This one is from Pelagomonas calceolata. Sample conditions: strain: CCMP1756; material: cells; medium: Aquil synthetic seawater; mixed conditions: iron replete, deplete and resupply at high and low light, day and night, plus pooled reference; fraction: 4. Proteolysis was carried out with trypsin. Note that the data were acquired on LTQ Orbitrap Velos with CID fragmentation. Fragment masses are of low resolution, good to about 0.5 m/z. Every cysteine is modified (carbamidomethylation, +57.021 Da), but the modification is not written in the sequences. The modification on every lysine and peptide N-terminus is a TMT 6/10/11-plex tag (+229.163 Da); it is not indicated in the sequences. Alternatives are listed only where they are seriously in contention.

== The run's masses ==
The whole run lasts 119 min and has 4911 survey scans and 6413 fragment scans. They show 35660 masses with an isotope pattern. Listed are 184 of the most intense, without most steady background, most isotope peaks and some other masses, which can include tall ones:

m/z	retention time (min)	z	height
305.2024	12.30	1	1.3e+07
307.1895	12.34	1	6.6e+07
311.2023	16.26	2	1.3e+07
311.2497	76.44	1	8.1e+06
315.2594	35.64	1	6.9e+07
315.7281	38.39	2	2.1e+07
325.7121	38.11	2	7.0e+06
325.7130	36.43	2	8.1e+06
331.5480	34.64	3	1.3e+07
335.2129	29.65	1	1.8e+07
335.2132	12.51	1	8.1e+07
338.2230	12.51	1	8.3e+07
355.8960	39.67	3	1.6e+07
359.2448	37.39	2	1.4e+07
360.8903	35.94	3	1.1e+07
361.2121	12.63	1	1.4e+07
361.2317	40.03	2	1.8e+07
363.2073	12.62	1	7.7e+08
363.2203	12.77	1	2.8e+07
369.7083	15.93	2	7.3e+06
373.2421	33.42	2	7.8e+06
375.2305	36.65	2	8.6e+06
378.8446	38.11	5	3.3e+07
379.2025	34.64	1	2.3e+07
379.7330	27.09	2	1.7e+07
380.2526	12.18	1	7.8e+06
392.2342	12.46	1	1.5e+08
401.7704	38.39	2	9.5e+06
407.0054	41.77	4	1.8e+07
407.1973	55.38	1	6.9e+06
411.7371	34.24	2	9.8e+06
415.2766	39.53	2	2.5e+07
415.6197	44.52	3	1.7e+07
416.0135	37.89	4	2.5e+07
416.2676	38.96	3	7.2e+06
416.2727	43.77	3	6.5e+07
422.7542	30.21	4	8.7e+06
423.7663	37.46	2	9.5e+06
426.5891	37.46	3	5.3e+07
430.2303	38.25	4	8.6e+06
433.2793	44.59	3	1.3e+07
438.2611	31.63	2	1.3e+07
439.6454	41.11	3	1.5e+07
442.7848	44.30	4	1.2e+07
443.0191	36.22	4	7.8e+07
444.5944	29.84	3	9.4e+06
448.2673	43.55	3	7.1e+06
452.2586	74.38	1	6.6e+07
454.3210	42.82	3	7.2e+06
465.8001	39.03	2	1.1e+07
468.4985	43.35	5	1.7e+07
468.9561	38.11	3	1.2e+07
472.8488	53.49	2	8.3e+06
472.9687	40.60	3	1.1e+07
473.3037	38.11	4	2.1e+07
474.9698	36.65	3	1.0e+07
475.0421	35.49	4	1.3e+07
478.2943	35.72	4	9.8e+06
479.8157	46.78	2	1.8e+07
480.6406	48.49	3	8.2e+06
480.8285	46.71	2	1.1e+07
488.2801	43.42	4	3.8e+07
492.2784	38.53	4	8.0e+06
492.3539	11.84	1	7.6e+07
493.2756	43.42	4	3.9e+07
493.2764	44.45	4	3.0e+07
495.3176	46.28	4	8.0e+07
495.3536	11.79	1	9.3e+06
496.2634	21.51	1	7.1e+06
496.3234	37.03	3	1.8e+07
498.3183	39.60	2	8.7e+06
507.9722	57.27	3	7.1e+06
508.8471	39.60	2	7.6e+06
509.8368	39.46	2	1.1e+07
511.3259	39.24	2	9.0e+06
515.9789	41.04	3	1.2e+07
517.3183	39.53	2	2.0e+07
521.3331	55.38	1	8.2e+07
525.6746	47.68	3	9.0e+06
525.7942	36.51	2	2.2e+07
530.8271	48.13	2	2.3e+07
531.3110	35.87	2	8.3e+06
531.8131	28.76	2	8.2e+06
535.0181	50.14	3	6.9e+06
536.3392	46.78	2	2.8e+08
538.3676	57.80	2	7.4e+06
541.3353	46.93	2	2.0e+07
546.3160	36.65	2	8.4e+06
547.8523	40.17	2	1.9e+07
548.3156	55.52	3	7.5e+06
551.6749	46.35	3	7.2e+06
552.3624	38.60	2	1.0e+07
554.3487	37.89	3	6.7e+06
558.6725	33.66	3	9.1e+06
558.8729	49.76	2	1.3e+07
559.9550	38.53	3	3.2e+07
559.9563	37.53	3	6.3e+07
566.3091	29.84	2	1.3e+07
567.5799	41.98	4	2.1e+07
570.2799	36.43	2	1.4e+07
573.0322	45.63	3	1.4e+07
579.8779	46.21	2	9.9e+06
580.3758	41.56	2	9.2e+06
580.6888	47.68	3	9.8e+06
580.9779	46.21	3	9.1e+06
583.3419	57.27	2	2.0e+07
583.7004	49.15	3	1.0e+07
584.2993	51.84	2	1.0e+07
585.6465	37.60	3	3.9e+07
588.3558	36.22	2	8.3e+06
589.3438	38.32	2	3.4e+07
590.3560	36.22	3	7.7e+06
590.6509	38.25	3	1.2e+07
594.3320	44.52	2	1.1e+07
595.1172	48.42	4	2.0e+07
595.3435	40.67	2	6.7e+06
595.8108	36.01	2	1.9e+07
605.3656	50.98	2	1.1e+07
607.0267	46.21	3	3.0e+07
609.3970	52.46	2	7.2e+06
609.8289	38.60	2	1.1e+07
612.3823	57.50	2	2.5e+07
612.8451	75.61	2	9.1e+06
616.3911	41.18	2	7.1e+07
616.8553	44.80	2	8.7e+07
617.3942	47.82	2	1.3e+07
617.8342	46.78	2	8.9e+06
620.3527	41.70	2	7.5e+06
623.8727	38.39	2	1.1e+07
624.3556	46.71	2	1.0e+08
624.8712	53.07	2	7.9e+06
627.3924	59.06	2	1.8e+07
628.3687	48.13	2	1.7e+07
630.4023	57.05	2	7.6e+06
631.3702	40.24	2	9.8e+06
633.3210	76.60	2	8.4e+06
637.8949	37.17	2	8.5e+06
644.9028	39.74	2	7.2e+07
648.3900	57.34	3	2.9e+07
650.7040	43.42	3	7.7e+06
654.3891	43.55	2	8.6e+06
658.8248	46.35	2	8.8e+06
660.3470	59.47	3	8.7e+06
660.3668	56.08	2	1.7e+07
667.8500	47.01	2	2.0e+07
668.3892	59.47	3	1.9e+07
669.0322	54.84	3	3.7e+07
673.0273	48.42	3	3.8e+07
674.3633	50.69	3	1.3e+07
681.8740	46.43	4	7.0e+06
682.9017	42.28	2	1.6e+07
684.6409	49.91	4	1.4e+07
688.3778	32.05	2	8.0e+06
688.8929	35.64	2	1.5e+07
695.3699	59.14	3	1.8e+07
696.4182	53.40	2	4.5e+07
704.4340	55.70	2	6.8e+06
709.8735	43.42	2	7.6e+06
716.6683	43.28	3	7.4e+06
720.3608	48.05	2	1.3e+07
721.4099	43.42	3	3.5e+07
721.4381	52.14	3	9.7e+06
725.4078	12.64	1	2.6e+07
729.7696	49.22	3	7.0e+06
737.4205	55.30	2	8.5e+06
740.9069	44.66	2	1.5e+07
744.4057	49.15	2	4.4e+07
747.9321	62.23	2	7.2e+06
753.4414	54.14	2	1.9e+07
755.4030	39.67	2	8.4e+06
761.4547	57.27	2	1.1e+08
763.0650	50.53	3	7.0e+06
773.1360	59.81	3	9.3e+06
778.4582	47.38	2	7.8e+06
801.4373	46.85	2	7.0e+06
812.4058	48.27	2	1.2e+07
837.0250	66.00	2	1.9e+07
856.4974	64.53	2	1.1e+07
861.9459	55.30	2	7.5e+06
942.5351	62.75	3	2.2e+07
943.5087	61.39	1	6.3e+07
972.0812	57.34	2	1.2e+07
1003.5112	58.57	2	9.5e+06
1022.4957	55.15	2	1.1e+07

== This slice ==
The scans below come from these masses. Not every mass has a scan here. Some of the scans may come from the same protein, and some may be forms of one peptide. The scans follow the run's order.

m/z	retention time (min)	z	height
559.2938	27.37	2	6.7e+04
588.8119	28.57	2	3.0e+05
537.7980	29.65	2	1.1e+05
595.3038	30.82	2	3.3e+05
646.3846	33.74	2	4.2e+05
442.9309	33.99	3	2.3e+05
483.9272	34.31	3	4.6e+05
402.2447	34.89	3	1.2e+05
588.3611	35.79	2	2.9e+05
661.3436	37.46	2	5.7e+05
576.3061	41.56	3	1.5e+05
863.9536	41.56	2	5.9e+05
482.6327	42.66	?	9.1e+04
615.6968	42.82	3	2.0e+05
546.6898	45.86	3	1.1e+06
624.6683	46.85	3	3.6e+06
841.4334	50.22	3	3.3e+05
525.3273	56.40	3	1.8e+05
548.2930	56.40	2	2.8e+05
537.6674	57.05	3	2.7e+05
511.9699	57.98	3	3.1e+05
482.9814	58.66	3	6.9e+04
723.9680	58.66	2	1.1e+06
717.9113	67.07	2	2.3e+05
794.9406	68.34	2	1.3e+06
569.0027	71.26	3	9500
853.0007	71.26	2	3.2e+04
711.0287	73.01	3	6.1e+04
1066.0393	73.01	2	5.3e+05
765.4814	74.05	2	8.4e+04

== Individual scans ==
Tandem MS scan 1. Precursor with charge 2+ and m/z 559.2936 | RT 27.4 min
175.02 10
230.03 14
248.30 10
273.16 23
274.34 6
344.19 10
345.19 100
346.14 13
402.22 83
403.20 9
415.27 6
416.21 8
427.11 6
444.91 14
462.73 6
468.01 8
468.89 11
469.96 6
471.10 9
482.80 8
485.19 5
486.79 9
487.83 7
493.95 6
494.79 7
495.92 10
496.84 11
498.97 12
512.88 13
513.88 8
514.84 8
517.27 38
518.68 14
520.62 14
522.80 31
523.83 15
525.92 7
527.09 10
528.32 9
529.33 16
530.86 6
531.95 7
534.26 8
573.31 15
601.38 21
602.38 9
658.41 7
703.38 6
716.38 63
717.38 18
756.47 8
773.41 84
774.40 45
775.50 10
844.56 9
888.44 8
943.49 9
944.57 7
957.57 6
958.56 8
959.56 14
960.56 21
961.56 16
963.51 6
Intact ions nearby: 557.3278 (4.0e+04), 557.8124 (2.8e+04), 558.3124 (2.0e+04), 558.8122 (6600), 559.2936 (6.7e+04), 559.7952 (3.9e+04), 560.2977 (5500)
Fragment annotation:
m/z 175.02: y1 +R
m/z 402.22: y4 +AGV
m/z 517.27: y5 +D
m/z 703.38: y7 +AD
m/z 774.40: y8 +A
m/z 344.19: b1 +N
m/z 415.27: b2 +A
m/z 601.38: b4 +AD
m/z 716.38: b5 +D
m/z 844.56: b7 +AG
m/z 943.49: b8 +V
m/z 573.31: a4
m/z 403.20: y4 iso1
m/z 602.38: b4 iso1
m/z 717.38: b5 iso1
m/z 775.50: y8 iso1
Match: NAADDAGVR (0.70)
Source protein: Calmodulin (PCAL00307_LOCUS8149, A0A7S3ZSY1), if the peptide is right

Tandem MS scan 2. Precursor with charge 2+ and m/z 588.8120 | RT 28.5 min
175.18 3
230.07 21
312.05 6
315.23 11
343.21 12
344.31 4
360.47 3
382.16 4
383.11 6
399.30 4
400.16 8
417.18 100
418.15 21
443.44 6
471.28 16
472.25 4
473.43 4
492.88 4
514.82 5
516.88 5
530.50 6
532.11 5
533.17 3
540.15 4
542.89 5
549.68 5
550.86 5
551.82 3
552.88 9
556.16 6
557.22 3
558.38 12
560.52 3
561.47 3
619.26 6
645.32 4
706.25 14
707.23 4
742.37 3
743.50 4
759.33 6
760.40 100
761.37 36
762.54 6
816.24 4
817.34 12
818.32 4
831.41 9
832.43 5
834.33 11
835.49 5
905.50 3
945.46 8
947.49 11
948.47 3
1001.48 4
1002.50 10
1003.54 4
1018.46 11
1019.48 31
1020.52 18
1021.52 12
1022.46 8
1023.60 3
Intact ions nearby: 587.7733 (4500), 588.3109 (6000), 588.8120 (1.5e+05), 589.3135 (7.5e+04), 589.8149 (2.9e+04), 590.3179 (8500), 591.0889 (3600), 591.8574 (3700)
Fragment annotation:
m/z 175.18: y1 +R
m/z 417.18: y4 +ANG
m/z 619.26: y6 +SD
m/z 706.25: y7 +S
m/z 834.33: y8 +Q
m/z 343.21: b1 +L
m/z 471.28: b2 +Q
m/z 558.38: b3 +S
m/z 645.32: b4 +S
m/z 760.40: b5 +D
m/z 831.41: b6 +A
m/z 945.46: b7 +N
m/z 1002.50: b8 +G
m/z 400.16: y4-NH3
m/z 816.24: y8-H2O
m/z 817.34: y8-NH3
m/z 742.37: b5-H2O
m/z 315.23: a1
m/z 418.15: y4 iso1
m/z 472.25: b2 iso1
m/z 707.23: y7 iso1
m/z 761.37: b5 iso1
m/z 818.32: y8-NH3 iso1
m/z 832.43: b6 iso1
m/z 835.49: y8 iso1
m/z 1003.54: b8 iso1
Match: LQSSDANGR (0.99)
Source protein: PRP1 splicing factor N-terminal domain-containing protein (PECAL_5P23580, A0A8J2SWX2)

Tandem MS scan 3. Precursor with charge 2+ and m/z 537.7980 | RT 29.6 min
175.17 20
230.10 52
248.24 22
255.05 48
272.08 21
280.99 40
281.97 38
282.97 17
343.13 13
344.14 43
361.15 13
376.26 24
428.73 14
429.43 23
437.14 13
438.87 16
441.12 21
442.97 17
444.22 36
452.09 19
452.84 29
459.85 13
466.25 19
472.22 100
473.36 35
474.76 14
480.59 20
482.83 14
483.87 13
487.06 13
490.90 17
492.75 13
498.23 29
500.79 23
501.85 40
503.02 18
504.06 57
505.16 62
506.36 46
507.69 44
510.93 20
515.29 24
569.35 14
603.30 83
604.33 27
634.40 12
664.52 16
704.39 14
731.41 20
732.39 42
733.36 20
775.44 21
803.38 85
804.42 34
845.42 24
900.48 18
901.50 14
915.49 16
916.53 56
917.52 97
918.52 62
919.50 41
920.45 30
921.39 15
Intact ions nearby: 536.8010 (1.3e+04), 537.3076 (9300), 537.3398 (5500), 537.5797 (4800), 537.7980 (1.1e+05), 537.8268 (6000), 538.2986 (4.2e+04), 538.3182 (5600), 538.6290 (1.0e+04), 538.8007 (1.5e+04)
Fragment annotation:
m/z 175.17: y1 +R
m/z 272.08: y2 +P
m/z 343.13: y3 +A
m/z 603.30: y5 +PY
m/z 731.41: y6 +Q
m/z 344.14: b1 +N
m/z 472.22: b2 +Q
m/z 569.35: b3 +P
m/z 732.39: b4 +Y
m/z 803.38: b5 +A
m/z 900.48: b6 +P
m/z 444.22: a2
m/z 704.39: a4
m/z 775.44: a5
m/z 473.36: b2 iso1
m/z 604.33: y5 iso1
m/z 733.36: b4 iso1
m/z 804.42: b5 iso1
m/z 901.50: b6 iso1
Match: NQPYAPR (0.99)
Source protein: Rho GDP-dissociation inhibitor (PECAL_2P26990, A0A8J2SLU9)

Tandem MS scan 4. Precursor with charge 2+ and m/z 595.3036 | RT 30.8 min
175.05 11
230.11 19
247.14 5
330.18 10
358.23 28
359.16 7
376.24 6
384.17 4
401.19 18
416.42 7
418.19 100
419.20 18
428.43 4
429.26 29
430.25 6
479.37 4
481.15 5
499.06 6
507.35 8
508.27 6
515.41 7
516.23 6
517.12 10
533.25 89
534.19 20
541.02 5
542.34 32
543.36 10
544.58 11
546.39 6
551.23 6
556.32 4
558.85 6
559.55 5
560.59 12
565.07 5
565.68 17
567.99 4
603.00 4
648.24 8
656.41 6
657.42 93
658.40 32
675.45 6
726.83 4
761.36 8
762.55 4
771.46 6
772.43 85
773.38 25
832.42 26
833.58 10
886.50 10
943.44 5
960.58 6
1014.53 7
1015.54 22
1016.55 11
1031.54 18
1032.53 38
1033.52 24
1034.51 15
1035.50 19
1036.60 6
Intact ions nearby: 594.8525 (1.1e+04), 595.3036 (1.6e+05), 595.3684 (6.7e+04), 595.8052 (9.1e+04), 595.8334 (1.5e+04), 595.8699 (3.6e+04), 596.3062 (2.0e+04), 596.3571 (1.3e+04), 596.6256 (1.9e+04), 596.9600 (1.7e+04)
Fragment annotation:
m/z 175.05: y1 +R
m/z 418.19: y3 +NE
m/z 533.25: y4 +D
m/z 648.24: y5 +D
m/z 761.36: y6 +L
m/z 832.42: y7 +A
m/z 358.23: b1 +Q
m/z 429.26: b2 +A
m/z 542.34: b3 +L
m/z 657.42: b4 +D
m/z 772.43: b5 +D
m/z 886.50: b6 +N
m/z 1015.54: b7 +E
m/z 330.18: a1
m/z 401.19: y3-NH3 or a2
m/z 359.16: b1 iso1
m/z 419.20: y3 iso1
m/z 430.25: b2 iso1
m/z 534.19: y4 iso1
m/z 543.36: b3 iso1
m/z 658.40: b4 iso1
m/z 762.55: y6 iso1
m/z 773.38: b5 iso1
m/z 833.58: y7 iso1
m/z 1016.55: b7 iso1
Match: QALDDNER (0.99)
Source protein: Uncharacterized protein (PECAL_2P07610, A0A8J2SHA8)

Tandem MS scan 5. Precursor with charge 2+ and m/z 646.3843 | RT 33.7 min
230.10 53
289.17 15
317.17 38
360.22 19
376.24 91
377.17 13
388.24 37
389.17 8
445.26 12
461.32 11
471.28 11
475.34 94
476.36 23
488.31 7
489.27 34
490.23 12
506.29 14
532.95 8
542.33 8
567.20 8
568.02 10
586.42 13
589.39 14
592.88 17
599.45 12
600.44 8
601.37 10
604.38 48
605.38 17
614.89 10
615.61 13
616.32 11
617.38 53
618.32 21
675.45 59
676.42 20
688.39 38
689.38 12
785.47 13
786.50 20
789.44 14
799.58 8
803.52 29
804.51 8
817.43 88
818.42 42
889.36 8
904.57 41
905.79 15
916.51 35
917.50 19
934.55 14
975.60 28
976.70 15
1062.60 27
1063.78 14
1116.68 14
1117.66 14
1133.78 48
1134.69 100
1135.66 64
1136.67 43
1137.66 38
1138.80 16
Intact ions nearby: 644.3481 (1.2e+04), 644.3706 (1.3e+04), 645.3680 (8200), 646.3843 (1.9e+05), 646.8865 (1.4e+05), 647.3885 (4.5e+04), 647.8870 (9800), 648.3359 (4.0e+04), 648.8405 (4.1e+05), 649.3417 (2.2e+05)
Fragment annotation:
m/z 376.24: y1 +K
m/z 475.34: y2 +V
m/z 604.38: y3 +E
m/z 675.45: y4 +A
m/z 803.52: y5 +Q
m/z 904.57: y6 +T
m/z 975.60: y7 +A
m/z 488.31: y7²⁺
m/z 317.17: b1 +S
m/z 388.24: b2 +A
m/z 489.27: b3 +T
m/z 617.38: b4 +Q
m/z 688.39: b5 +A
m/z 817.43: b6 +E
m/z 916.51: b7 +V
m/z 586.42: y3-H2O
m/z 785.47: y5-H2O
m/z 786.50: y5-NH3
m/z 471.28: b3-H2O
m/z 799.58: b6-H2O
m/z 289.17: a1
m/z 360.22: a2
m/z 461.32: a3
m/z 589.39: a4
m/z 789.44: a6
m/z 377.17: y1 iso1
m/z 389.17: b2 iso1
m/z 476.36: y2 iso1
m/z 490.23: b3 iso1
m/z 605.38: y3 iso1
m/z 618.32: b4 iso1
m/z 676.42: y4 iso1
m/z 689.38: b5 iso1
m/z 804.51: y5 iso1
m/z 818.42: b6 iso1
m/z 917.50: b7 iso1
m/z 976.70: y7 iso1
Match: SATQAEVK (0.99)
Source protein: Uncharacterized protein (PECAL_2P07610, A0A8J2SHA8)

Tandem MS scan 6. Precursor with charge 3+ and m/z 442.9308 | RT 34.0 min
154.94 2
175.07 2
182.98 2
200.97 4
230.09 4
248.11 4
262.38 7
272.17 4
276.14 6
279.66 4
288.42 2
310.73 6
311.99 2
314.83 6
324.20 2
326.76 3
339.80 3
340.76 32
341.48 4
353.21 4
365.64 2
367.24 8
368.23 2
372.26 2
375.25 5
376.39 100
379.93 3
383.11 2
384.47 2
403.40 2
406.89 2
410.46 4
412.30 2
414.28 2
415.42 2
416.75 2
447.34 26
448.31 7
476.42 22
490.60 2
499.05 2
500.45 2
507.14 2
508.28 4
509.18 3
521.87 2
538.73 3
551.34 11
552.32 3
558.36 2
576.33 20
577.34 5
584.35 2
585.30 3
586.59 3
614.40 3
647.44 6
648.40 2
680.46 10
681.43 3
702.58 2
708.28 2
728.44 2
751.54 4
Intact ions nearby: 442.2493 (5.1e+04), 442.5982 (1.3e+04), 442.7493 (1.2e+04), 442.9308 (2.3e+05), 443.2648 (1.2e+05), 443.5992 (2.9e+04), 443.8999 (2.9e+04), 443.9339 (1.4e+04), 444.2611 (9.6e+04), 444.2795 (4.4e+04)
Fragment annotation:
m/z 447.34: y2 +AK
m/z 576.33: y3 +E
m/z 647.44: y4 +A
m/z 324.20: y4²⁺
m/z 367.24: b1 +H
m/z 551.34: b3 +AL
m/z 680.46: b4 +E
m/z 340.76: b4²⁺
m/z 751.54: b5 +A
m/z 476.42: b7²⁺ +EA
m/z 376.39: y1 or b5²⁺
m/z 368.23: b1 iso1
m/z 448.31: y2 iso1
m/z 552.32: b3 iso1
m/z 577.34: y3 iso1
m/z 648.40: y4 iso1
m/z 681.43: b4 iso1
Match: HALEAEAK (0.99)
Source protein: C3H1-type domain-containing protein (PCAL00307_LOCUS4243, A0A7S3ZNQ5)

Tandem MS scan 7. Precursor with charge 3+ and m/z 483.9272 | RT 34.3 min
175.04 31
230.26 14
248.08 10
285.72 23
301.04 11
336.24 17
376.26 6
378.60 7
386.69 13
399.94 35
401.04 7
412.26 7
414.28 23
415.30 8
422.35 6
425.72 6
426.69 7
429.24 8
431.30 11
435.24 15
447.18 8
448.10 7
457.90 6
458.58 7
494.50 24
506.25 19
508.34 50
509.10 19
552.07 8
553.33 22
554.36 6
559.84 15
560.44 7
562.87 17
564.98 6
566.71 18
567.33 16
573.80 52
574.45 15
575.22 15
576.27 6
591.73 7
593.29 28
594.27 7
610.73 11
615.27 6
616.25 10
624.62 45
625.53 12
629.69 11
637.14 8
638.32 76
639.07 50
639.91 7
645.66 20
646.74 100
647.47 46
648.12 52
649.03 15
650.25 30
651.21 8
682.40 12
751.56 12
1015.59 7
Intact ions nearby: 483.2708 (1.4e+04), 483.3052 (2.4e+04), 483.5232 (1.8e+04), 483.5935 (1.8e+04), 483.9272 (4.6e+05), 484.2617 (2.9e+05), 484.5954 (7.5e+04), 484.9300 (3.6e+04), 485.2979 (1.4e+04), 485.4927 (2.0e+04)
Fragment annotation:
m/z 175.04: y1 +R
m/z 435.24: y3 +ME
m/z 506.25: y4 +A
m/z 593.29: y5 +S
m/z 650.25: y6 +G
m/z 376.26: y7²⁺ +T
m/z 414.28: b2 +AL
m/z 285.72: b3²⁺ +R
m/z 429.24: b6²⁺ +ETG
m/z 1015.59: b8 +SA
m/z 508.34: b8²⁺
m/z 573.80: b9²⁺ +M
m/z 638.32: b10²⁺ +E
m/z 553.33: b3-NH3
m/z 682.40: b4-NH3
m/z 564.98: b9-H2O²⁺
m/z 415.30: b2 iso1
m/z 554.36: b3-NH3 iso1
m/z 594.27: y5 iso1
m/z 651.21: y6 iso1
Match: ALRETGSAMER (0.99)
Source protein: Uncharacterized protein (PCAL00307_LOCUS13797, A0A7S3ZYY5)

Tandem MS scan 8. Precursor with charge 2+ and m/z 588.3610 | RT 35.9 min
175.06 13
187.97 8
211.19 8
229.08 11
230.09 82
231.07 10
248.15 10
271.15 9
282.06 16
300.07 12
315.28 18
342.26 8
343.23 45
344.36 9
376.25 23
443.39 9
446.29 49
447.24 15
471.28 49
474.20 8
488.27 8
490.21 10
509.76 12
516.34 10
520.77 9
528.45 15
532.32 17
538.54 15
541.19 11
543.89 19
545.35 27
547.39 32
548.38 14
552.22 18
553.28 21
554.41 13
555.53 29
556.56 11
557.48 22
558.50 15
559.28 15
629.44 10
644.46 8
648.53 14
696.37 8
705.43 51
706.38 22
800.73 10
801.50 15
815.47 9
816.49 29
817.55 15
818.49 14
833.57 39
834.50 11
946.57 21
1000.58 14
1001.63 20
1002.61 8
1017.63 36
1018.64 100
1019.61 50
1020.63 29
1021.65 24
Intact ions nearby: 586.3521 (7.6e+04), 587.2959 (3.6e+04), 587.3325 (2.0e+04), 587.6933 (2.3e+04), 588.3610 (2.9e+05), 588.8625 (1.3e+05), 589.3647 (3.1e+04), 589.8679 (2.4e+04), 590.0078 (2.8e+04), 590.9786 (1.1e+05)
Fragment annotation:
m/z 376.25: y1 +K
m/z 490.21: y2 +N
m/z 547.39: y3 +G
m/z 705.43: y5 +GT
m/z 833.57: y6 +Q
m/z 343.23: b1 +L
m/z 471.28: b2 +Q
m/z 528.45: b3 +G
m/z 629.44: b4 +T
m/z 815.47: y6-H2O
m/z 315.28: a1
m/z 443.39: a2
m/z 548.38: y3 iso1
m/z 706.38: y5 iso1
m/z 834.50: y6 iso1
Match: LQGTGNK (0.90)
Source protein: Coatomer subunit delta (PCAL00307_LOCUS6893, A0A7S3ZRB7)

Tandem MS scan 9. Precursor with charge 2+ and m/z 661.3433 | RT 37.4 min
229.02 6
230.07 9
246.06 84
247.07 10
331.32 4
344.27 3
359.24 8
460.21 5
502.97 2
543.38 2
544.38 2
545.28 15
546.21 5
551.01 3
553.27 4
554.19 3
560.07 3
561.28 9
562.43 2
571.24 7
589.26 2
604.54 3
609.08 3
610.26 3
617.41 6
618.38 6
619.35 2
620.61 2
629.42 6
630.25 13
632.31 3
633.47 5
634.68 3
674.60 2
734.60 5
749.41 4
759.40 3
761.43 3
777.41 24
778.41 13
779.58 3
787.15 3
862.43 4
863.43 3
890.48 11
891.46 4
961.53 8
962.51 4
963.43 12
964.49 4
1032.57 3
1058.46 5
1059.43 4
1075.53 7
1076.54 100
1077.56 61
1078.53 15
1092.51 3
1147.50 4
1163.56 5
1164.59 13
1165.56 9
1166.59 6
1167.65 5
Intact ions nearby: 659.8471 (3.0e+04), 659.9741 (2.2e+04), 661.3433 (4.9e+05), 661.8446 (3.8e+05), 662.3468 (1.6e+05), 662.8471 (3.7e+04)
Fragment annotation:
m/z 246.06: y2 +AR
m/z 545.28: y5 +LAD
m/z 761.43: y7 +SE
m/z 862.43: y8 +T
m/z 963.43: y9 +T
m/z 359.24: b1 +E
m/z 460.21: b2 +T
m/z 561.28: b3 +T
m/z 777.41: b5 +SE
m/z 890.48: b6 +L
m/z 961.53: b7 +A
m/z 1076.54: b8 +D
m/z 1147.50: b9 +A
m/z 543.38: b3-H2O
m/z 630.25: b4-H2O
m/z 759.40: b5-H2O
m/z 1058.46: b8-H2O
m/z 331.32: a1
m/z 749.41: a5
m/z 546.21: y5 iso1
m/z 562.43: b3 iso1
m/z 778.41: b5 iso1
m/z 891.46: b6 iso1
m/z 962.51: b7 iso1
m/z 964.49: y9 iso1
m/z 1077.56: b8 iso1
Match: ETTSELADAR (0.99)
Source protein: V-type proton ATPase subunit a (PECAL_4P08830, A0A8J2SIW2)

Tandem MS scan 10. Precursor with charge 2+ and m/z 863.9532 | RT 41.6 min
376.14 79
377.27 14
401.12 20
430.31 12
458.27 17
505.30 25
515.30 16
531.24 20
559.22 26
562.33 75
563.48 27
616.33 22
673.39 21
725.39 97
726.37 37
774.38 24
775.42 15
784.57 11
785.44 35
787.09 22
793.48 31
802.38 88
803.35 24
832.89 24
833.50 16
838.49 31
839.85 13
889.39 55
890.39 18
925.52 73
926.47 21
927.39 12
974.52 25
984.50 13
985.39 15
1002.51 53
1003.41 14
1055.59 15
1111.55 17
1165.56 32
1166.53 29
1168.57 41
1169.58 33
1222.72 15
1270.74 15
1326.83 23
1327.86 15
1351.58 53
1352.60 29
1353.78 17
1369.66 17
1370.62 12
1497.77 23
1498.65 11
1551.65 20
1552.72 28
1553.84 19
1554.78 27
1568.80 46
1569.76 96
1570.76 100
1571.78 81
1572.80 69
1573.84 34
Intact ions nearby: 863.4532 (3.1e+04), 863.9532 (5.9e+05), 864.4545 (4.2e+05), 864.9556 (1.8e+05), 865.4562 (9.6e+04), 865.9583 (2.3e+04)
Fragment annotation:
m/z 376.14: y1 +K
m/z 505.30: y2 +E
m/z 562.33: y3 +G
m/z 725.39: y4 +Y
m/z 838.49: y5 +I
m/z 925.52: y6 +S
m/z 1111.55: y8 +GE
m/z 1168.57: y9 +G
m/z 401.12: b2 +GN
m/z 458.27: b3 +G
m/z 559.22: b4 +T
m/z 616.33: b5 +G
m/z 673.39: b6 +G
m/z 802.38: b7 +E
m/z 889.39: b8 +S
m/z 1002.51: b9 +I
m/z 1165.56: b10 +Y
m/z 1222.72: b11 +G
m/z 1351.58: b12 +E
m/z 984.50: b9-H2O
m/z 985.39: b9-NH3
m/z 430.31: a3
m/z 531.24: a4
m/z 774.38: a7
m/z 974.52: a9
m/z 377.27: y1 iso1
m/z 563.48: y3 iso1
m/z 726.37: y4 iso1
m/z 803.35: b7 iso1
m/z 890.39: b8 iso1
m/z 926.47: y6 iso1
m/z 1003.41: b9 iso1
m/z 1166.53: b10 iso1
m/z 1169.58: y9 iso1
m/z 1352.60: b12 iso1
Match: GNGTGGESIYGEK (0.99)
Source protein: Peptidyl-prolyl cis-trans isomerase (PCAL00307_LOCUS17464, A0A7S4A347)

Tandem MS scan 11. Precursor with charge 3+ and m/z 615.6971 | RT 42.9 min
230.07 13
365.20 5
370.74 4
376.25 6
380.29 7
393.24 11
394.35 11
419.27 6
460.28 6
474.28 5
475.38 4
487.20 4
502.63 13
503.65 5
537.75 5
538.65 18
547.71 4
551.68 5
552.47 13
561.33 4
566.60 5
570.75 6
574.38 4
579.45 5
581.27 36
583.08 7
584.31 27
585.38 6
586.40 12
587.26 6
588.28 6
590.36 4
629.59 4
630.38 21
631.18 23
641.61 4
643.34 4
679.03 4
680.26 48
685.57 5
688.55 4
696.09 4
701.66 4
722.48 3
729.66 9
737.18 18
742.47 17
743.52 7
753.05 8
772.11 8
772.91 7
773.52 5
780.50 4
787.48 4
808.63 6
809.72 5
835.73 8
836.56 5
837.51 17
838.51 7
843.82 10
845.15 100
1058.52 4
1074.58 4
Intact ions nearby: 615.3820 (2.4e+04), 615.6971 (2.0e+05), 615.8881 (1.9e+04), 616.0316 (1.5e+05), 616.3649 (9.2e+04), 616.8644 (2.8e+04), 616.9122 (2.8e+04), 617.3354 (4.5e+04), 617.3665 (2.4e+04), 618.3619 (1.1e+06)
Fragment annotation:
m/z 487.20: y4
m/z 586.40: y5 +V
m/z 685.57: y6 +V
m/z 742.47: y7 +G
m/z 1058.52: y10 +CGV
m/z 787.48: b3 +AKE
m/z 502.63: b5²⁺ +CG
m/z 552.47: b6²⁺ +V
m/z 581.27: b7²⁺ +G
m/z 680.26: b9²⁺ +VV
m/z 772.11: b11²⁺ +IA
m/z 630.38: b8²⁺ or a2
m/z 587.26: y5 iso1
m/z 743.52: y7 iso1
Match: AKECGVGVVIAQR (0.99)
Source protein: Malate dehydrogenase (PECAL_4P06640, A0A8J2WZ72)

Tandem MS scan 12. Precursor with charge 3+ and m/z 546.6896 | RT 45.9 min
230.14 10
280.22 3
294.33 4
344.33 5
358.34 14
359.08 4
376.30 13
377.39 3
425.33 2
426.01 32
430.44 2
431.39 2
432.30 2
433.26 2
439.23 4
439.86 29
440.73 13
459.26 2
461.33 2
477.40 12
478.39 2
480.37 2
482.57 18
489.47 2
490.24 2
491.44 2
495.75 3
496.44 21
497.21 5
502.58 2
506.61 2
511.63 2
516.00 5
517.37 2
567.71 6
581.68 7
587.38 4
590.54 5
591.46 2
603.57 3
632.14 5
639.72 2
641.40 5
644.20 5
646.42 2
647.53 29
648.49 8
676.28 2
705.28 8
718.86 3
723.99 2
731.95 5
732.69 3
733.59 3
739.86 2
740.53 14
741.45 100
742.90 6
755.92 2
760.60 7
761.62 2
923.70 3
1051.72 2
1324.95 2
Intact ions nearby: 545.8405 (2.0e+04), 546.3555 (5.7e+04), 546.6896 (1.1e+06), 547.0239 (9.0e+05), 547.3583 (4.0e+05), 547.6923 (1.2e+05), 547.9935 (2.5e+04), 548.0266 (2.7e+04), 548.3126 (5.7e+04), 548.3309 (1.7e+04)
Fragment annotation:
m/z 376.30: y1 +K
m/z 477.40: y2 +T
m/z 590.54: y3 +L
m/z 647.53: y4 +G
m/z 760.60: y5 +I
m/z 923.70: y6 +Y
m/z 1051.72: y7 +Q
m/z 587.38: b1 +K
m/z 294.33: b1²⁺
m/z 439.86: b3²⁺ +QY
m/z 496.44: b4²⁺ +I
m/z 581.68: b6²⁺ +GL
m/z 632.14: b7²⁺ +T
m/z 516.00: b5-H2O²⁺
m/z 358.34: y1-H2O or b2²⁺
m/z 377.39: y1 iso1
m/z 478.39: y2 iso1
m/z 591.46: y3 iso1
m/z 648.49: y4 iso1
m/z 761.62: y5 iso1
Match: KQYIGLTK (0.99)
Source protein: Uncharacterized protein (PECAL_5P14700, A0A8J2SZV4)

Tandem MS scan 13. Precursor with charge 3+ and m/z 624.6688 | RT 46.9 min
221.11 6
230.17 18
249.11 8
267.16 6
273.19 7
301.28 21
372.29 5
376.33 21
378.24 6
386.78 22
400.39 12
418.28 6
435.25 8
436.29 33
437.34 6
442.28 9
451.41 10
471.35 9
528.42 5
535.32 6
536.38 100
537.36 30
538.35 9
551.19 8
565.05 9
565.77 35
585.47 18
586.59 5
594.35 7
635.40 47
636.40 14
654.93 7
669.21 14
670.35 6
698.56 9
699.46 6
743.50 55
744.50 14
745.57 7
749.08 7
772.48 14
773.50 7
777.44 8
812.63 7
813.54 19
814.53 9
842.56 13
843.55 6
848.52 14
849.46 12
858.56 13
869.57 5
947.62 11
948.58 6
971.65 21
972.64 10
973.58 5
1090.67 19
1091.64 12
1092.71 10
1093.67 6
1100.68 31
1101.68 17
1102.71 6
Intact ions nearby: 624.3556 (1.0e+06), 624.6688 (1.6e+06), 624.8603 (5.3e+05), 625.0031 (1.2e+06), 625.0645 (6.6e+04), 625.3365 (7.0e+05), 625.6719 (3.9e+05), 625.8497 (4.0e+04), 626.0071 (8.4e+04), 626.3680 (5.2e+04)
Fragment annotation:
m/z 376.33: y1 +K
m/z 536.38: y2 +C
m/z 635.40: y3 +V
m/z 772.48: y4 +H
m/z 386.78: y4²⁺
m/z 451.41: y5²⁺ +E
m/z 565.77: y7²⁺ +VE
m/z 418.28: b2 +TS
m/z 743.50: b5 +PLD
m/z 842.56: b6 +V
m/z 971.65: b7 +E
m/z 1100.68: b8 +E
m/z 669.21: b10²⁺ +HV
m/z 749.08: b11²⁺ +C
m/z 400.39: b2-H2O
m/z 537.36: y2 iso1
m/z 636.40: y3 iso1
m/z 744.50: b5 iso1
m/z 773.50: y4 iso1
m/z 843.55: b6 iso1
m/z 972.64: b7 iso1
m/z 1101.68: b8 iso1
Match: TSPLDVEEHVCK (0.99)
Source protein: Small ribosomal subunit protein uS15 N-terminal domain-containing protein (PECAL_6P09610, A0A8J2T1K0)

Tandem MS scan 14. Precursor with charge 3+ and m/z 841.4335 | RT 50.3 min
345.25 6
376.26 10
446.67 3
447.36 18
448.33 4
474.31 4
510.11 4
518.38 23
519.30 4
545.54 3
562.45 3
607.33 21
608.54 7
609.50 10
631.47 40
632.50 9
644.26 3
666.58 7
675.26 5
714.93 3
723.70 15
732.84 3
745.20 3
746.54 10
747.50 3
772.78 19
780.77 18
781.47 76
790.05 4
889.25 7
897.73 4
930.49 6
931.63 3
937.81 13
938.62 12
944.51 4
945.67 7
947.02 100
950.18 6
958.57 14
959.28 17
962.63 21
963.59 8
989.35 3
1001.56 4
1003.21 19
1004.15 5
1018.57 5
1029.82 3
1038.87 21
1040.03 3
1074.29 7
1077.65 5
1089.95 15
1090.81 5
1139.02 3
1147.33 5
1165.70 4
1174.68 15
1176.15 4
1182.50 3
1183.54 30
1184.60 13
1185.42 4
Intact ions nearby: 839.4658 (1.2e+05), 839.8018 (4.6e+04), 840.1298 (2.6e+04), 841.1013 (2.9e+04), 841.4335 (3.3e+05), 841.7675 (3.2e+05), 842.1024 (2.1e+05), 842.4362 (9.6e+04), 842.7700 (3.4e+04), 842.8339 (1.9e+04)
Fragment annotation:
m/z 376.26: y1 +K
m/z 447.36: y2 +A
m/z 518.38: y3 +A
m/z 631.47: y4 +L
m/z 746.54: y5 +D
m/z 962.63: y7 +ES
m/z 1077.65: y8 +D
m/z 958.57: y16²⁺
m/z 1089.95: y18²⁺ +FD
m/z 345.25: b1 +D
m/z 607.33: b3 +FD
m/z 1018.57: b7
m/z 609.50: b9²⁺ +AQ
m/z 666.58: b10²⁺ +N
m/z 723.70: b11²⁺ +N
m/z 780.77: b12²⁺ +D
m/z 1003.21: b16²⁺
m/z 1038.87: b17²⁺ +A
m/z 1074.29: b18²⁺ +A
m/z 930.49: b6-NH3
m/z 1001.56: b7-NH3
m/z 448.33: y2 iso1
m/z 519.30: y3 iso1
m/z 632.50: y4 iso1
m/z 747.50: y5 iso1
m/z 931.63: b6-NH3 iso1
m/z 963.59: y7 iso1
Match: DFDRLAAAQNNDESDLAAK (0.99)
Source protein: SHOCT domain-containing protein (PECAL_2P13350, A0A8J2WZN4)

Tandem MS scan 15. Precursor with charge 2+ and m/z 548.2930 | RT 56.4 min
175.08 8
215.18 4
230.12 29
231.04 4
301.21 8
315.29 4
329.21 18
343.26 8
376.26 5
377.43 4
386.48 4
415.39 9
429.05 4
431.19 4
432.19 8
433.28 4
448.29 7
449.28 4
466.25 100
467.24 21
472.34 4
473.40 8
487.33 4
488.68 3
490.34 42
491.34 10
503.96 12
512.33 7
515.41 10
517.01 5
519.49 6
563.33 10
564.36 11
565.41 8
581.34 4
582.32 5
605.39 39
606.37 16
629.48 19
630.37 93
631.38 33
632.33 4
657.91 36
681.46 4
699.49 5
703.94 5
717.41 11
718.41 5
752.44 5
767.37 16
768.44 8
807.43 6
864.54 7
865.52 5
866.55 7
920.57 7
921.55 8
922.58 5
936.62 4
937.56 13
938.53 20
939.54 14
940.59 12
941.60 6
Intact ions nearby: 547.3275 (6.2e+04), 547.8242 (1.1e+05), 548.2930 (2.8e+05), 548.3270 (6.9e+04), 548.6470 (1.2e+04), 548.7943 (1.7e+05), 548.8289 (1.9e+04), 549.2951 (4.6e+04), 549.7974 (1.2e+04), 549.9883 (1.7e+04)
Fragment annotation:
m/z 175.08: y1 +R
m/z 466.25: y4 +SFG
m/z 581.34: y5 +D
m/z 767.37: y6 +W
m/z 329.21: b1 +V
m/z 515.41: b2 +W
m/z 630.37: b3 +D
m/z 717.41: b4 +S
m/z 864.54: b5 +F
m/z 921.55: b6 +G
m/z 215.18: y2-NH3
m/z 448.29: y4-H2O
m/z 563.33: y5-H2O
m/z 564.36: y5-NH3
m/z 699.49: b4-H2O
m/z 301.21: a1
m/z 487.33: a2
m/z 467.24: y4 iso1
m/z 631.38: b3 iso1
m/z 718.41: b4 iso1
m/z 768.44: y6 iso1
m/z 922.58: b6 iso1
Match: VWDSFGR (0.99)
Source protein: Intraflagellar transport protein 80 homolog (PCAL00307_LOCUS12788, A0A7S4E941)

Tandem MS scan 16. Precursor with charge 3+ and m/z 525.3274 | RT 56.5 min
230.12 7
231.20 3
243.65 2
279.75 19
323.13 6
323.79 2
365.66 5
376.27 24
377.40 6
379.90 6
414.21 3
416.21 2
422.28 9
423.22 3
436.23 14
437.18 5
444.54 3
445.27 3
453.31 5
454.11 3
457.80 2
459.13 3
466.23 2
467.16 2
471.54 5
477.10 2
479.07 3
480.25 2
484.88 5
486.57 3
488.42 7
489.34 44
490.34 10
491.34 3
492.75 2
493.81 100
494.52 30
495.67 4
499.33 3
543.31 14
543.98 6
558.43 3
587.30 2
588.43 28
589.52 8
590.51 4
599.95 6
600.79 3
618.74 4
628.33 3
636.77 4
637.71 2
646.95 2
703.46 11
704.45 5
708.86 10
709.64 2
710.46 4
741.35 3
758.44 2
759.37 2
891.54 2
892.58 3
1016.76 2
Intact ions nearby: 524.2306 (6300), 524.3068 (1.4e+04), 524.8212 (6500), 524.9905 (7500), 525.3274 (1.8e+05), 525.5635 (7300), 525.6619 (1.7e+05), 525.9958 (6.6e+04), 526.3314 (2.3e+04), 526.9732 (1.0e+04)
Fragment annotation:
m/z 376.27: y1 +K
m/z 489.34: y2 +I
m/z 588.43: y3 +V
m/z 703.46: y4 +D
m/z 1016.76: y7 +SLL
m/z 558.43: b3 +RGD
m/z 279.75: b3²⁺
m/z 758.44: b5 +SL
m/z 379.90: b5²⁺
m/z 436.23: b6²⁺ +L
m/z 493.81: b7²⁺ +D
m/z 543.31: b8²⁺ +V
m/z 599.95: b9²⁺ +I
m/z 628.33: b4-NH3
m/z 377.40: y1 iso1
m/z 490.34: y2 iso1
m/z 589.52: y3 iso1
m/z 704.45: y4 iso1
Match: RGDSLLDVIK (0.99)
Source protein: Malic enzyme (PECAL_2P04230, A0A8J2WU77)

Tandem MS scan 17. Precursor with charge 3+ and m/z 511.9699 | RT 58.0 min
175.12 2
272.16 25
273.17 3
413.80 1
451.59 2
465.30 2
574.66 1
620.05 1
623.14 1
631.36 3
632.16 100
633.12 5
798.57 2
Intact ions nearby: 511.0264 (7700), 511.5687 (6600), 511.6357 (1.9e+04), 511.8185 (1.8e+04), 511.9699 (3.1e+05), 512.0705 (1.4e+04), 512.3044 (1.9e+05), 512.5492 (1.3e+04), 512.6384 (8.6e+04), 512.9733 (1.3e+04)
Fragment annotation:
m/z 175.12: y1 +R
m/z 272.16: y2 +P
m/z 798.57: b6
m/z 632.16: b10²⁺
Match: VAILGDLHVDPR (0.90)
Source protein: Calcineurin-like phosphoesterase domain-containing protein (PCAL00307_LOCUS13743, A0A7S3ZYL6)

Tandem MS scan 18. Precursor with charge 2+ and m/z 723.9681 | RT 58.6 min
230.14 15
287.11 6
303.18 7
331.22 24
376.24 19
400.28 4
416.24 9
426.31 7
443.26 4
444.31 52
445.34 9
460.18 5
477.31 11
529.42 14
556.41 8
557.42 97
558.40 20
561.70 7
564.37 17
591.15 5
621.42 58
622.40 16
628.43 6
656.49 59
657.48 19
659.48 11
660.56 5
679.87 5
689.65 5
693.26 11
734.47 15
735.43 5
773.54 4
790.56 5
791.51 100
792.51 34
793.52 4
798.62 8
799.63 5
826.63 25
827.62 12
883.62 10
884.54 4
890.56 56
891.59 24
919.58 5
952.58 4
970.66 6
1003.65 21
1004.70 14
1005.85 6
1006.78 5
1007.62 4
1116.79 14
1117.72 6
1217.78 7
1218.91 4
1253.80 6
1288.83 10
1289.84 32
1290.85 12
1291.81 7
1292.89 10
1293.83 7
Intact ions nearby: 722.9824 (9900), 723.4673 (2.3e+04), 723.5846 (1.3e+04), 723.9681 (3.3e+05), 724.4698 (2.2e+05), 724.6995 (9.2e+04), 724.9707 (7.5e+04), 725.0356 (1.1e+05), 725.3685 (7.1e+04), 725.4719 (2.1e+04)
Fragment annotation:
m/z 376.24: y1 +K
m/z 477.31: y2 +T
m/z 564.37: y3 +S
m/z 621.42: y4 +G
m/z 734.47: y5 +L
m/z 791.51: y6 +G
m/z 890.56: y7 +V
m/z 1003.65: y8 +L
m/z 1116.79: y9 +L
m/z 331.22: b1 +T
m/z 444.31: b2 +L
m/z 557.42: b3 +L
m/z 656.49: b4 +V
m/z 826.63: b6 +GL
m/z 883.62: b7 +G
m/z 970.66: b8 +S
m/z 773.54: y6-H2O
m/z 426.31: b2-H2O
m/z 952.58: b8-H2O
m/z 303.18: a1
m/z 416.24: a2
m/z 529.42: a3
m/z 628.43: a4
m/z 798.62: a6
m/z 445.34: b2 iso1
m/z 558.40: b3 iso1
m/z 622.40: y4 iso1
m/z 657.48: b4 iso1
m/z 735.43: y5 iso1
m/z 792.51: y6 iso1
m/z 827.62: b6 iso1
m/z 884.54: b7 iso1
m/z 891.59: y7 iso1
m/z 1004.70: y8 iso1
m/z 1117.72: y9 iso1
Match: TLLVGLGSTK (0.99)
Source protein: Calcineurin-like phosphoesterase domain-containing protein (PCAL00307_LOCUS13743, A0A7S3ZYL6)

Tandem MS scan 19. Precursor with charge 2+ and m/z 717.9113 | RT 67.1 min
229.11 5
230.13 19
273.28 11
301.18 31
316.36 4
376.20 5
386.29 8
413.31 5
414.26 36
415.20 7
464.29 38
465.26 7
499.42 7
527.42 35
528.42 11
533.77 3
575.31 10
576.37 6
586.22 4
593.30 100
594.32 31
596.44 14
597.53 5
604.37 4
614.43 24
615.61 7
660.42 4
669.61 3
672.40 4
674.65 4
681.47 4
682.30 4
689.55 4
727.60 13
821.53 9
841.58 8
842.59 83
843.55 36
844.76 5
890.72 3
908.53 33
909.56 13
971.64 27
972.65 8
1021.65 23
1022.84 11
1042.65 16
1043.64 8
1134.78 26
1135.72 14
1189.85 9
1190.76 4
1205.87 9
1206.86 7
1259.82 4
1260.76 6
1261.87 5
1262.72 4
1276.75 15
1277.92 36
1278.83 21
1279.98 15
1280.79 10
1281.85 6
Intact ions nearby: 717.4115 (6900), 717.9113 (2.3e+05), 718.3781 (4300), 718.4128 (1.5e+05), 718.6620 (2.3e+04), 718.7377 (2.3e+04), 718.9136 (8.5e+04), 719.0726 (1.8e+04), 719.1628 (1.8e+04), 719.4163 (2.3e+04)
Fragment annotation:
m/z 464.29: y4
m/z 593.30: y5 +E
m/z 821.53: y7 +ID
m/z 908.53: y8 +S
m/z 1021.65: y9 +L
m/z 1134.78: y10 +L
m/z 301.18: b1 +A
m/z 414.26: b2 +L
m/z 527.42: b3 +L
m/z 614.43: b4 +S
m/z 727.60: b5 +I
m/z 842.59: b6 +D
m/z 971.64: b7 +E
m/z 1042.65: b8 +A
m/z 1189.85: b9 +F
m/z 1260.76: b10 +A
m/z 229.11: y2-NH3
m/z 376.20: y3-NH3
m/z 575.31: y5-H2O
m/z 596.44: b4-H2O
m/z 273.28: a1
m/z 386.29: a2
m/z 499.42: a3
m/z 415.20: b2 iso1
m/z 465.26: y4 iso1
m/z 528.42: b3 iso1
m/z 594.32: y5 iso1
m/z 597.53: b4-H2O iso1
m/z 615.61: b4 iso1
m/z 843.55: b6 iso1
m/z 909.56: y8 iso1
m/z 972.65: b7 iso1
m/z 1022.84: y9 iso1
m/z 1043.64: b8 iso1
m/z 1135.72: y10 iso1
m/z 1190.76: b9 iso1
m/z 1261.87: b10 iso1
Match: ALLSIDEAFAR (0.99)
Source protein: ER membrane protein complex subunit 4 (PECAL_5P18510, A0A8J2WR43)

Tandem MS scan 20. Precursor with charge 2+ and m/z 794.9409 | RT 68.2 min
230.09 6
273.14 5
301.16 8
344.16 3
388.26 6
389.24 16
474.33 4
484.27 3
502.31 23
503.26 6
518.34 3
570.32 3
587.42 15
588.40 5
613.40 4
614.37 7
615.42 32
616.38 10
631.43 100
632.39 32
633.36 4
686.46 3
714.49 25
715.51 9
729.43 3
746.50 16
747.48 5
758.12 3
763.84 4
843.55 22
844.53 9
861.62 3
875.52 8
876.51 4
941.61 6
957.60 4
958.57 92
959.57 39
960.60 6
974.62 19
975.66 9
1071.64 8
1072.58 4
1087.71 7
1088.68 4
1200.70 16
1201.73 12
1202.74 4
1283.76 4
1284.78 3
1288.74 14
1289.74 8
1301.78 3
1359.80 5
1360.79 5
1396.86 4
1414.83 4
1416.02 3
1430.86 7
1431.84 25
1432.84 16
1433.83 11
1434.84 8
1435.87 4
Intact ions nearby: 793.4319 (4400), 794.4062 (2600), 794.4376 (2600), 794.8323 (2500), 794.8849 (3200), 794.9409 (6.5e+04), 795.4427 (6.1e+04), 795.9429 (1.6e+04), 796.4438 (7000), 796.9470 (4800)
Fragment annotation:
m/z 389.24: y3 +TLR
m/z 518.34: y4 +E
m/z 631.43: y5 +L
m/z 746.50: y6 +D
m/z 875.52: y7 +E
m/z 974.62: y8 +V
m/z 1087.71: y9 +I
m/z 1201.73: y10 +N
m/z 1288.74: y11 +S
m/z 301.16: b1 +A
m/z 388.26: b2 +S
m/z 502.31: b3 +N
m/z 615.42: b4 +I
m/z 714.49: b5 +V
m/z 843.55: b6 +E
m/z 958.57: b7 +D
m/z 1071.64: b8 +L
m/z 1200.70: b9 +E
m/z 1301.78: b10 +T
m/z 1414.83: b11 +L
m/z 613.40: y5-H2O
m/z 614.37: y5-NH3
m/z 729.43: y6-NH3
m/z 957.60: y8-NH3
m/z 484.27: b3-H2O
m/z 941.61: b7-NH3
m/z 1283.76: b10-H2O
m/z 1396.86: b11-H2O
m/z 474.33: a3
m/z 587.42: a4
m/z 686.46: a5
m/z 503.26: b3 iso1
m/z 616.38: b4 iso1
m/z 632.39: y5 iso1
m/z 715.51: b5 iso1
m/z 747.48: y6 iso1
m/z 844.53: b6 iso1
m/z 876.51: y7 iso1
m/z 959.57: b7 iso1
m/z 975.66: y8 iso1
m/z 1072.58: b8 iso1
m/z 1088.68: y9 iso1
m/z 1202.74: y10 iso1
m/z 1289.74: y11 iso1
m/z 1416.02: b11 iso1
Match: ASNIVEDLETLR (0.99)
Source protein: Coatomer subunit delta (PCAL00307_LOCUS6893, A0A7S3ZRB7)

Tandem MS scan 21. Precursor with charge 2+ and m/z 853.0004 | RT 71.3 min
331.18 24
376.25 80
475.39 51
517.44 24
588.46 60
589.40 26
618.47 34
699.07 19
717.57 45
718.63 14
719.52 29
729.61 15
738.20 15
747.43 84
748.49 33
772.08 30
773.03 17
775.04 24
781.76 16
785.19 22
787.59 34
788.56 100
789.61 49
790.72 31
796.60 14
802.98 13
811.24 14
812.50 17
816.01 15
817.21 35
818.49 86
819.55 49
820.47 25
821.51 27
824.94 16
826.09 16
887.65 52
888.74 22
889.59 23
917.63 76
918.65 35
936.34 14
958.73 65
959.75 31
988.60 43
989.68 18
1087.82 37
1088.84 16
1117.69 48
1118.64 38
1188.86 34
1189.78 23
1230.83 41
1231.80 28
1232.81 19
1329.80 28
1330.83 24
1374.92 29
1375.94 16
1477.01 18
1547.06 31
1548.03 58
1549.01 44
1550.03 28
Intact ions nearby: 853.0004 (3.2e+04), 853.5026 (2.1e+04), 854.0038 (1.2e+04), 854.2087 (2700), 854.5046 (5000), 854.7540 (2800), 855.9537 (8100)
Fragment annotation:
m/z 376.25: y1 +K
m/z 475.39: y2 +V
m/z 588.46: y3 +L
m/z 717.57: y4 +E
m/z 788.56: y5 +A
m/z 887.65: y6 +V
m/z 958.73: y7 +A
m/z 1087.82: y8 +E
m/z 1188.86: y9 +T
m/z 1374.92: y10 +W
m/z 331.18: b1 +T
m/z 517.44: b2 +W
m/z 618.47: b3 +T
m/z 747.43: b4 +E
m/z 818.49: b5 +A
m/z 917.63: b6 +V
m/z 988.60: b7 +A
m/z 1117.69: b8 +E
m/z 1230.83: b9 +L
m/z 1329.80: b10 +V
m/z 729.61: b4-H2O
m/z 719.52: a4
m/z 889.59: a6
m/z 589.40: y3 iso1
m/z 718.63: y4 iso1
m/z 748.49: b4 iso1
m/z 789.61: y5 iso1
m/z 819.55: b5 iso1
m/z 888.74: y6 iso1
m/z 918.65: b6 iso1
m/z 959.75: y7 iso1
m/z 989.68: b7 iso1
m/z 1088.84: y8 iso1
m/z 1118.64: b8 iso1
m/z 1189.78: y9 iso1
m/z 1231.80: b9 iso1
m/z 1330.83: b10 iso1
m/z 1375.94: y10 iso1
Match: TWTEAVAELVK (0.99)
Source protein: Uncharacterized protein (PECAL_2P18440, A0A8J2SJM7)

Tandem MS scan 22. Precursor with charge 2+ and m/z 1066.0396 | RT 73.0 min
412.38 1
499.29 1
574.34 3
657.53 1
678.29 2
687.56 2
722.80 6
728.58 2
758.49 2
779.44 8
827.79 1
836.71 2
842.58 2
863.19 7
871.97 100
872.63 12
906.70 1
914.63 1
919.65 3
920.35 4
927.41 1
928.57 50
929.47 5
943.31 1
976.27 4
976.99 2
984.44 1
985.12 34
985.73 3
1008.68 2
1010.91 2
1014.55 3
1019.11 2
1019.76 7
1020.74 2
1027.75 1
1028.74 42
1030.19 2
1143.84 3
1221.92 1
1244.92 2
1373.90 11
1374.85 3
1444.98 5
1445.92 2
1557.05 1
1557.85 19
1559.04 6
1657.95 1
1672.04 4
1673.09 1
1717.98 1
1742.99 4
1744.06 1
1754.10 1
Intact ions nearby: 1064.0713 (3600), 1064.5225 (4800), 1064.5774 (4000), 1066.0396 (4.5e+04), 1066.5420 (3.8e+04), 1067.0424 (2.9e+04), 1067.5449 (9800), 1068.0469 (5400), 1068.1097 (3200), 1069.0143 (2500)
Fragment annotation:
m/z 574.34: y6
m/z 687.56: y7 +I
m/z 842.58: b6
m/z 1014.55: b8 +GD
m/z 1143.84: b9 +E
m/z 1244.92: b10 +T
m/z 1373.90: b11 +E
m/z 1444.98: b12 +A
m/z 1557.85: b13 +I
m/z 1672.04: b14 +N
m/z 1742.99: b15 +A
m/z 1374.85: b11 iso1
m/z 1445.92: b12 iso1
m/z 1559.04: b13 iso1
m/z 1673.09: b14 iso1
m/z 1744.06: b15 iso1
Match: ALQDANGDETEAINALLSG (0.90)
Source protein: E2 ubiquitin-conjugating enzyme (PCAL00307_LOCUS18166, A0A7S4A4F6)

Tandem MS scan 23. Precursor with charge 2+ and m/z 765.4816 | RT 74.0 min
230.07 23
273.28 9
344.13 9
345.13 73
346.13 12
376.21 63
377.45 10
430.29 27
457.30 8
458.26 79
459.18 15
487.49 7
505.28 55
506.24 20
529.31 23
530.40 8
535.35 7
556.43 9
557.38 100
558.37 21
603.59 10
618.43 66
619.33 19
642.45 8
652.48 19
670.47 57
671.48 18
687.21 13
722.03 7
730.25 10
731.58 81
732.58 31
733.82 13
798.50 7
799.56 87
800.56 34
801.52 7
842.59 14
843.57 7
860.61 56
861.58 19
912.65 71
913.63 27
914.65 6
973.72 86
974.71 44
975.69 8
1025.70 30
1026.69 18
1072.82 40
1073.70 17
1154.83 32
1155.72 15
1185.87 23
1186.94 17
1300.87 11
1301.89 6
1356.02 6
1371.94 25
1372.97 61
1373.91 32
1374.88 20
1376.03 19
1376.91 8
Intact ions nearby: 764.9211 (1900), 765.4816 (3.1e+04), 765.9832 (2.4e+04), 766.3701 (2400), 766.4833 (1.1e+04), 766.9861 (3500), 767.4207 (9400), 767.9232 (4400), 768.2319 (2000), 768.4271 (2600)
Fragment annotation:
m/z 376.21: y1 +K
m/z 505.28: y2 +E
m/z 618.43: y3 +L
m/z 731.58: y4 +L
m/z 860.61: y5 +E
m/z 973.72: y6 +L
m/z 1072.82: y7 +V
m/z 1185.87: y8 +L
m/z 345.13: b1 +D
m/z 458.26: b2 +L
m/z 557.38: b3 +V
m/z 670.47: b4 +L
m/z 799.56: b5 +E
m/z 912.65: b6 +L
m/z 1025.70: b7 +L
m/z 1154.83: b8 +E
m/z 842.59: y5-H2O
m/z 652.48: b4-H2O
m/z 430.29: a2
m/z 529.31: a3
m/z 642.45: a4
m/z 459.18: b2 iso1
m/z 506.24: y2 iso1
m/z 558.37: b3 iso1
m/z 619.33: y3 iso1
m/z 671.48: b4 iso1
m/z 732.58: y4 iso1
m/z 800.56: b5 iso1
m/z 861.58: y5 iso1
m/z 913.63: b6 iso1
m/z 974.71: y6 iso1
m/z 1026.69: b7 iso1
m/z 1073.70: y7 iso1
m/z 1155.72: b8 iso1
m/z 1186.94: y8 iso1
Match: DLVLELLEK (0.99)
Source protein: Aminotransferase class I/classII large domain-containing protein (PECAL_1P02940, A0A8J2S5G6)

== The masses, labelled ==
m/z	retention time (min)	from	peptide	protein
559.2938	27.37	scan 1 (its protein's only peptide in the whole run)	NAADDAGVR (uncertain)	Calmodulin (A0A7S3ZSY1), if the peptide is right (rests on one peptide)
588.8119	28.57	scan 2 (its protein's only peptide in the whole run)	LQSSDANGR	PRP1 splicing factor N-terminal domain-containing protein (A0A8J2SWX2) (rests on one peptide)
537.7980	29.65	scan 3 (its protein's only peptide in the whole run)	NQPYAPR	Rho GDP-dissociation inhibitor (A0A8J2SLU9) (rests on one peptide)
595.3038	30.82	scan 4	QALDDNER	Uncharacterized protein (A0A8J2SHA8)
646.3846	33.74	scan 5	SATQAEVK	Uncharacterized protein (A0A8J2SHA8)
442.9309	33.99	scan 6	HALEAEAK	C3H1-type domain-containing protein (A0A7S3ZNQ5)
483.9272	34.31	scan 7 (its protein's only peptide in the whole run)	ALRETGSAMER	Uncharacterized protein (A0A7S3ZYY5) (rests on one peptide)
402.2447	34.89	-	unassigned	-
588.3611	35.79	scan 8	LQGTGNK	Coatomer subunit delta (A0A7S3ZRB7)
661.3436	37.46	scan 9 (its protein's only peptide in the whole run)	ETTSELADAR	V-type proton ATPase subunit a (A0A8J2SIW2) (rests on one peptide)
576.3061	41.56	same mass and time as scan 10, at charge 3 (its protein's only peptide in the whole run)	GNGTGGESIYGEK	Peptidyl-prolyl cis-trans isomerase (A0A7S4A347) (rests on one peptide)
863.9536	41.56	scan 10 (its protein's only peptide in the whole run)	GNGTGGESIYGEK	Peptidyl-prolyl cis-trans isomerase (A0A7S4A347) (rests on one peptide)
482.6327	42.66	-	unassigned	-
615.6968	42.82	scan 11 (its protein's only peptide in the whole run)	AKECGVGVVIAQR	Malate dehydrogenase (A0A8J2WZ72) (rests on one peptide)
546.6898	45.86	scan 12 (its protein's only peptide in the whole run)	KQYIGLTK	Uncharacterized protein (A0A8J2SZV4) (rests on one peptide)
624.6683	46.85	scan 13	TSPLDVEEHVCK	Small ribosomal subunit protein uS15 N-terminal domain-containing protein (A0A8J2T1K0)
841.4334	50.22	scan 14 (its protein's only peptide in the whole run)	DFDRLAAAQNNDESDLAAK	SHOCT domain-containing protein (A0A8J2WZN4) (rests on one peptide)
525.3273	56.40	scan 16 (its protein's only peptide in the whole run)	RGDSLLDVIK	Malic enzyme (A0A8J2WU77) (rests on one peptide)
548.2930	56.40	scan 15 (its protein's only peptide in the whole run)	VWDSFGR	Intraflagellar transport protein 80 homolog (A0A7S4E941) (rests on one peptide)
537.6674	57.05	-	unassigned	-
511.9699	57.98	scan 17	VAILGDLHVDPR	Calcineurin-like phosphoesterase domain-containing protein (A0A7S3ZYL6)
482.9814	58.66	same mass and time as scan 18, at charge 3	TLLVGLGSTK	Calcineurin-like phosphoesterase domain-containing protein (A0A7S3ZYL6)
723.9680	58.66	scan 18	TLLVGLGSTK	Calcineurin-like phosphoesterase domain-containing protein (A0A7S3ZYL6)
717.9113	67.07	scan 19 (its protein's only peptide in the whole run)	ALLSIDEAFAR	ER membrane protein complex subunit 4 (A0A8J2WR43) (rests on one peptide)
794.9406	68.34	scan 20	ASNIVEDLETLR	Coatomer subunit delta (A0A7S3ZRB7)
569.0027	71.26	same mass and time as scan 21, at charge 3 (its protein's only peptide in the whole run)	TWTEAVAELVK	Uncharacterized protein (A0A8J2SJM7) (rests on one peptide)
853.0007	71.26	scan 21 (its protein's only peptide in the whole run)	TWTEAVAELVK	Uncharacterized protein (A0A8J2SJM7) (rests on one peptide)
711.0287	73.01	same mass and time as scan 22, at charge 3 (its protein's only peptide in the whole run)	ALQDANGDETEAINALLSG	E2 ubiquitin-conjugating enzyme (A0A7S4A4F6) (rests on one peptide)
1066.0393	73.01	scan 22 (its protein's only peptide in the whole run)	ALQDANGDETEAINALLSG	E2 ubiquitin-conjugating enzyme (A0A7S4A4F6) (rests on one peptide)
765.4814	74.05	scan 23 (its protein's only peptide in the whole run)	DLVLELLEK	Aminotransferase class I/classII large domain-containing protein (A0A8J2S5G6) (rests on one peptide)

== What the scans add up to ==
- Scans 4 and 5: 2 peptides of Uncharacterized protein (PECAL_2P07610, A0A8J2SHA8). These scans cover residues 187-194 and 580-587 of its 1099 residues.
- Scans 8 and 20: 2 peptides of Coatomer subunit delta (PCAL00307_LOCUS6893, A0A7S3ZRB7). These scans cover residues 39-45 and 74-85 of its 525 residues.
- Scans 17 and 18: 2 peptides of Calcineurin-like phosphoesterase domain-containing protein (PCAL00307_LOCUS13743, A0A7S3ZYL6). These scans cover residues 43-54 and 158-167 of its 548 residues.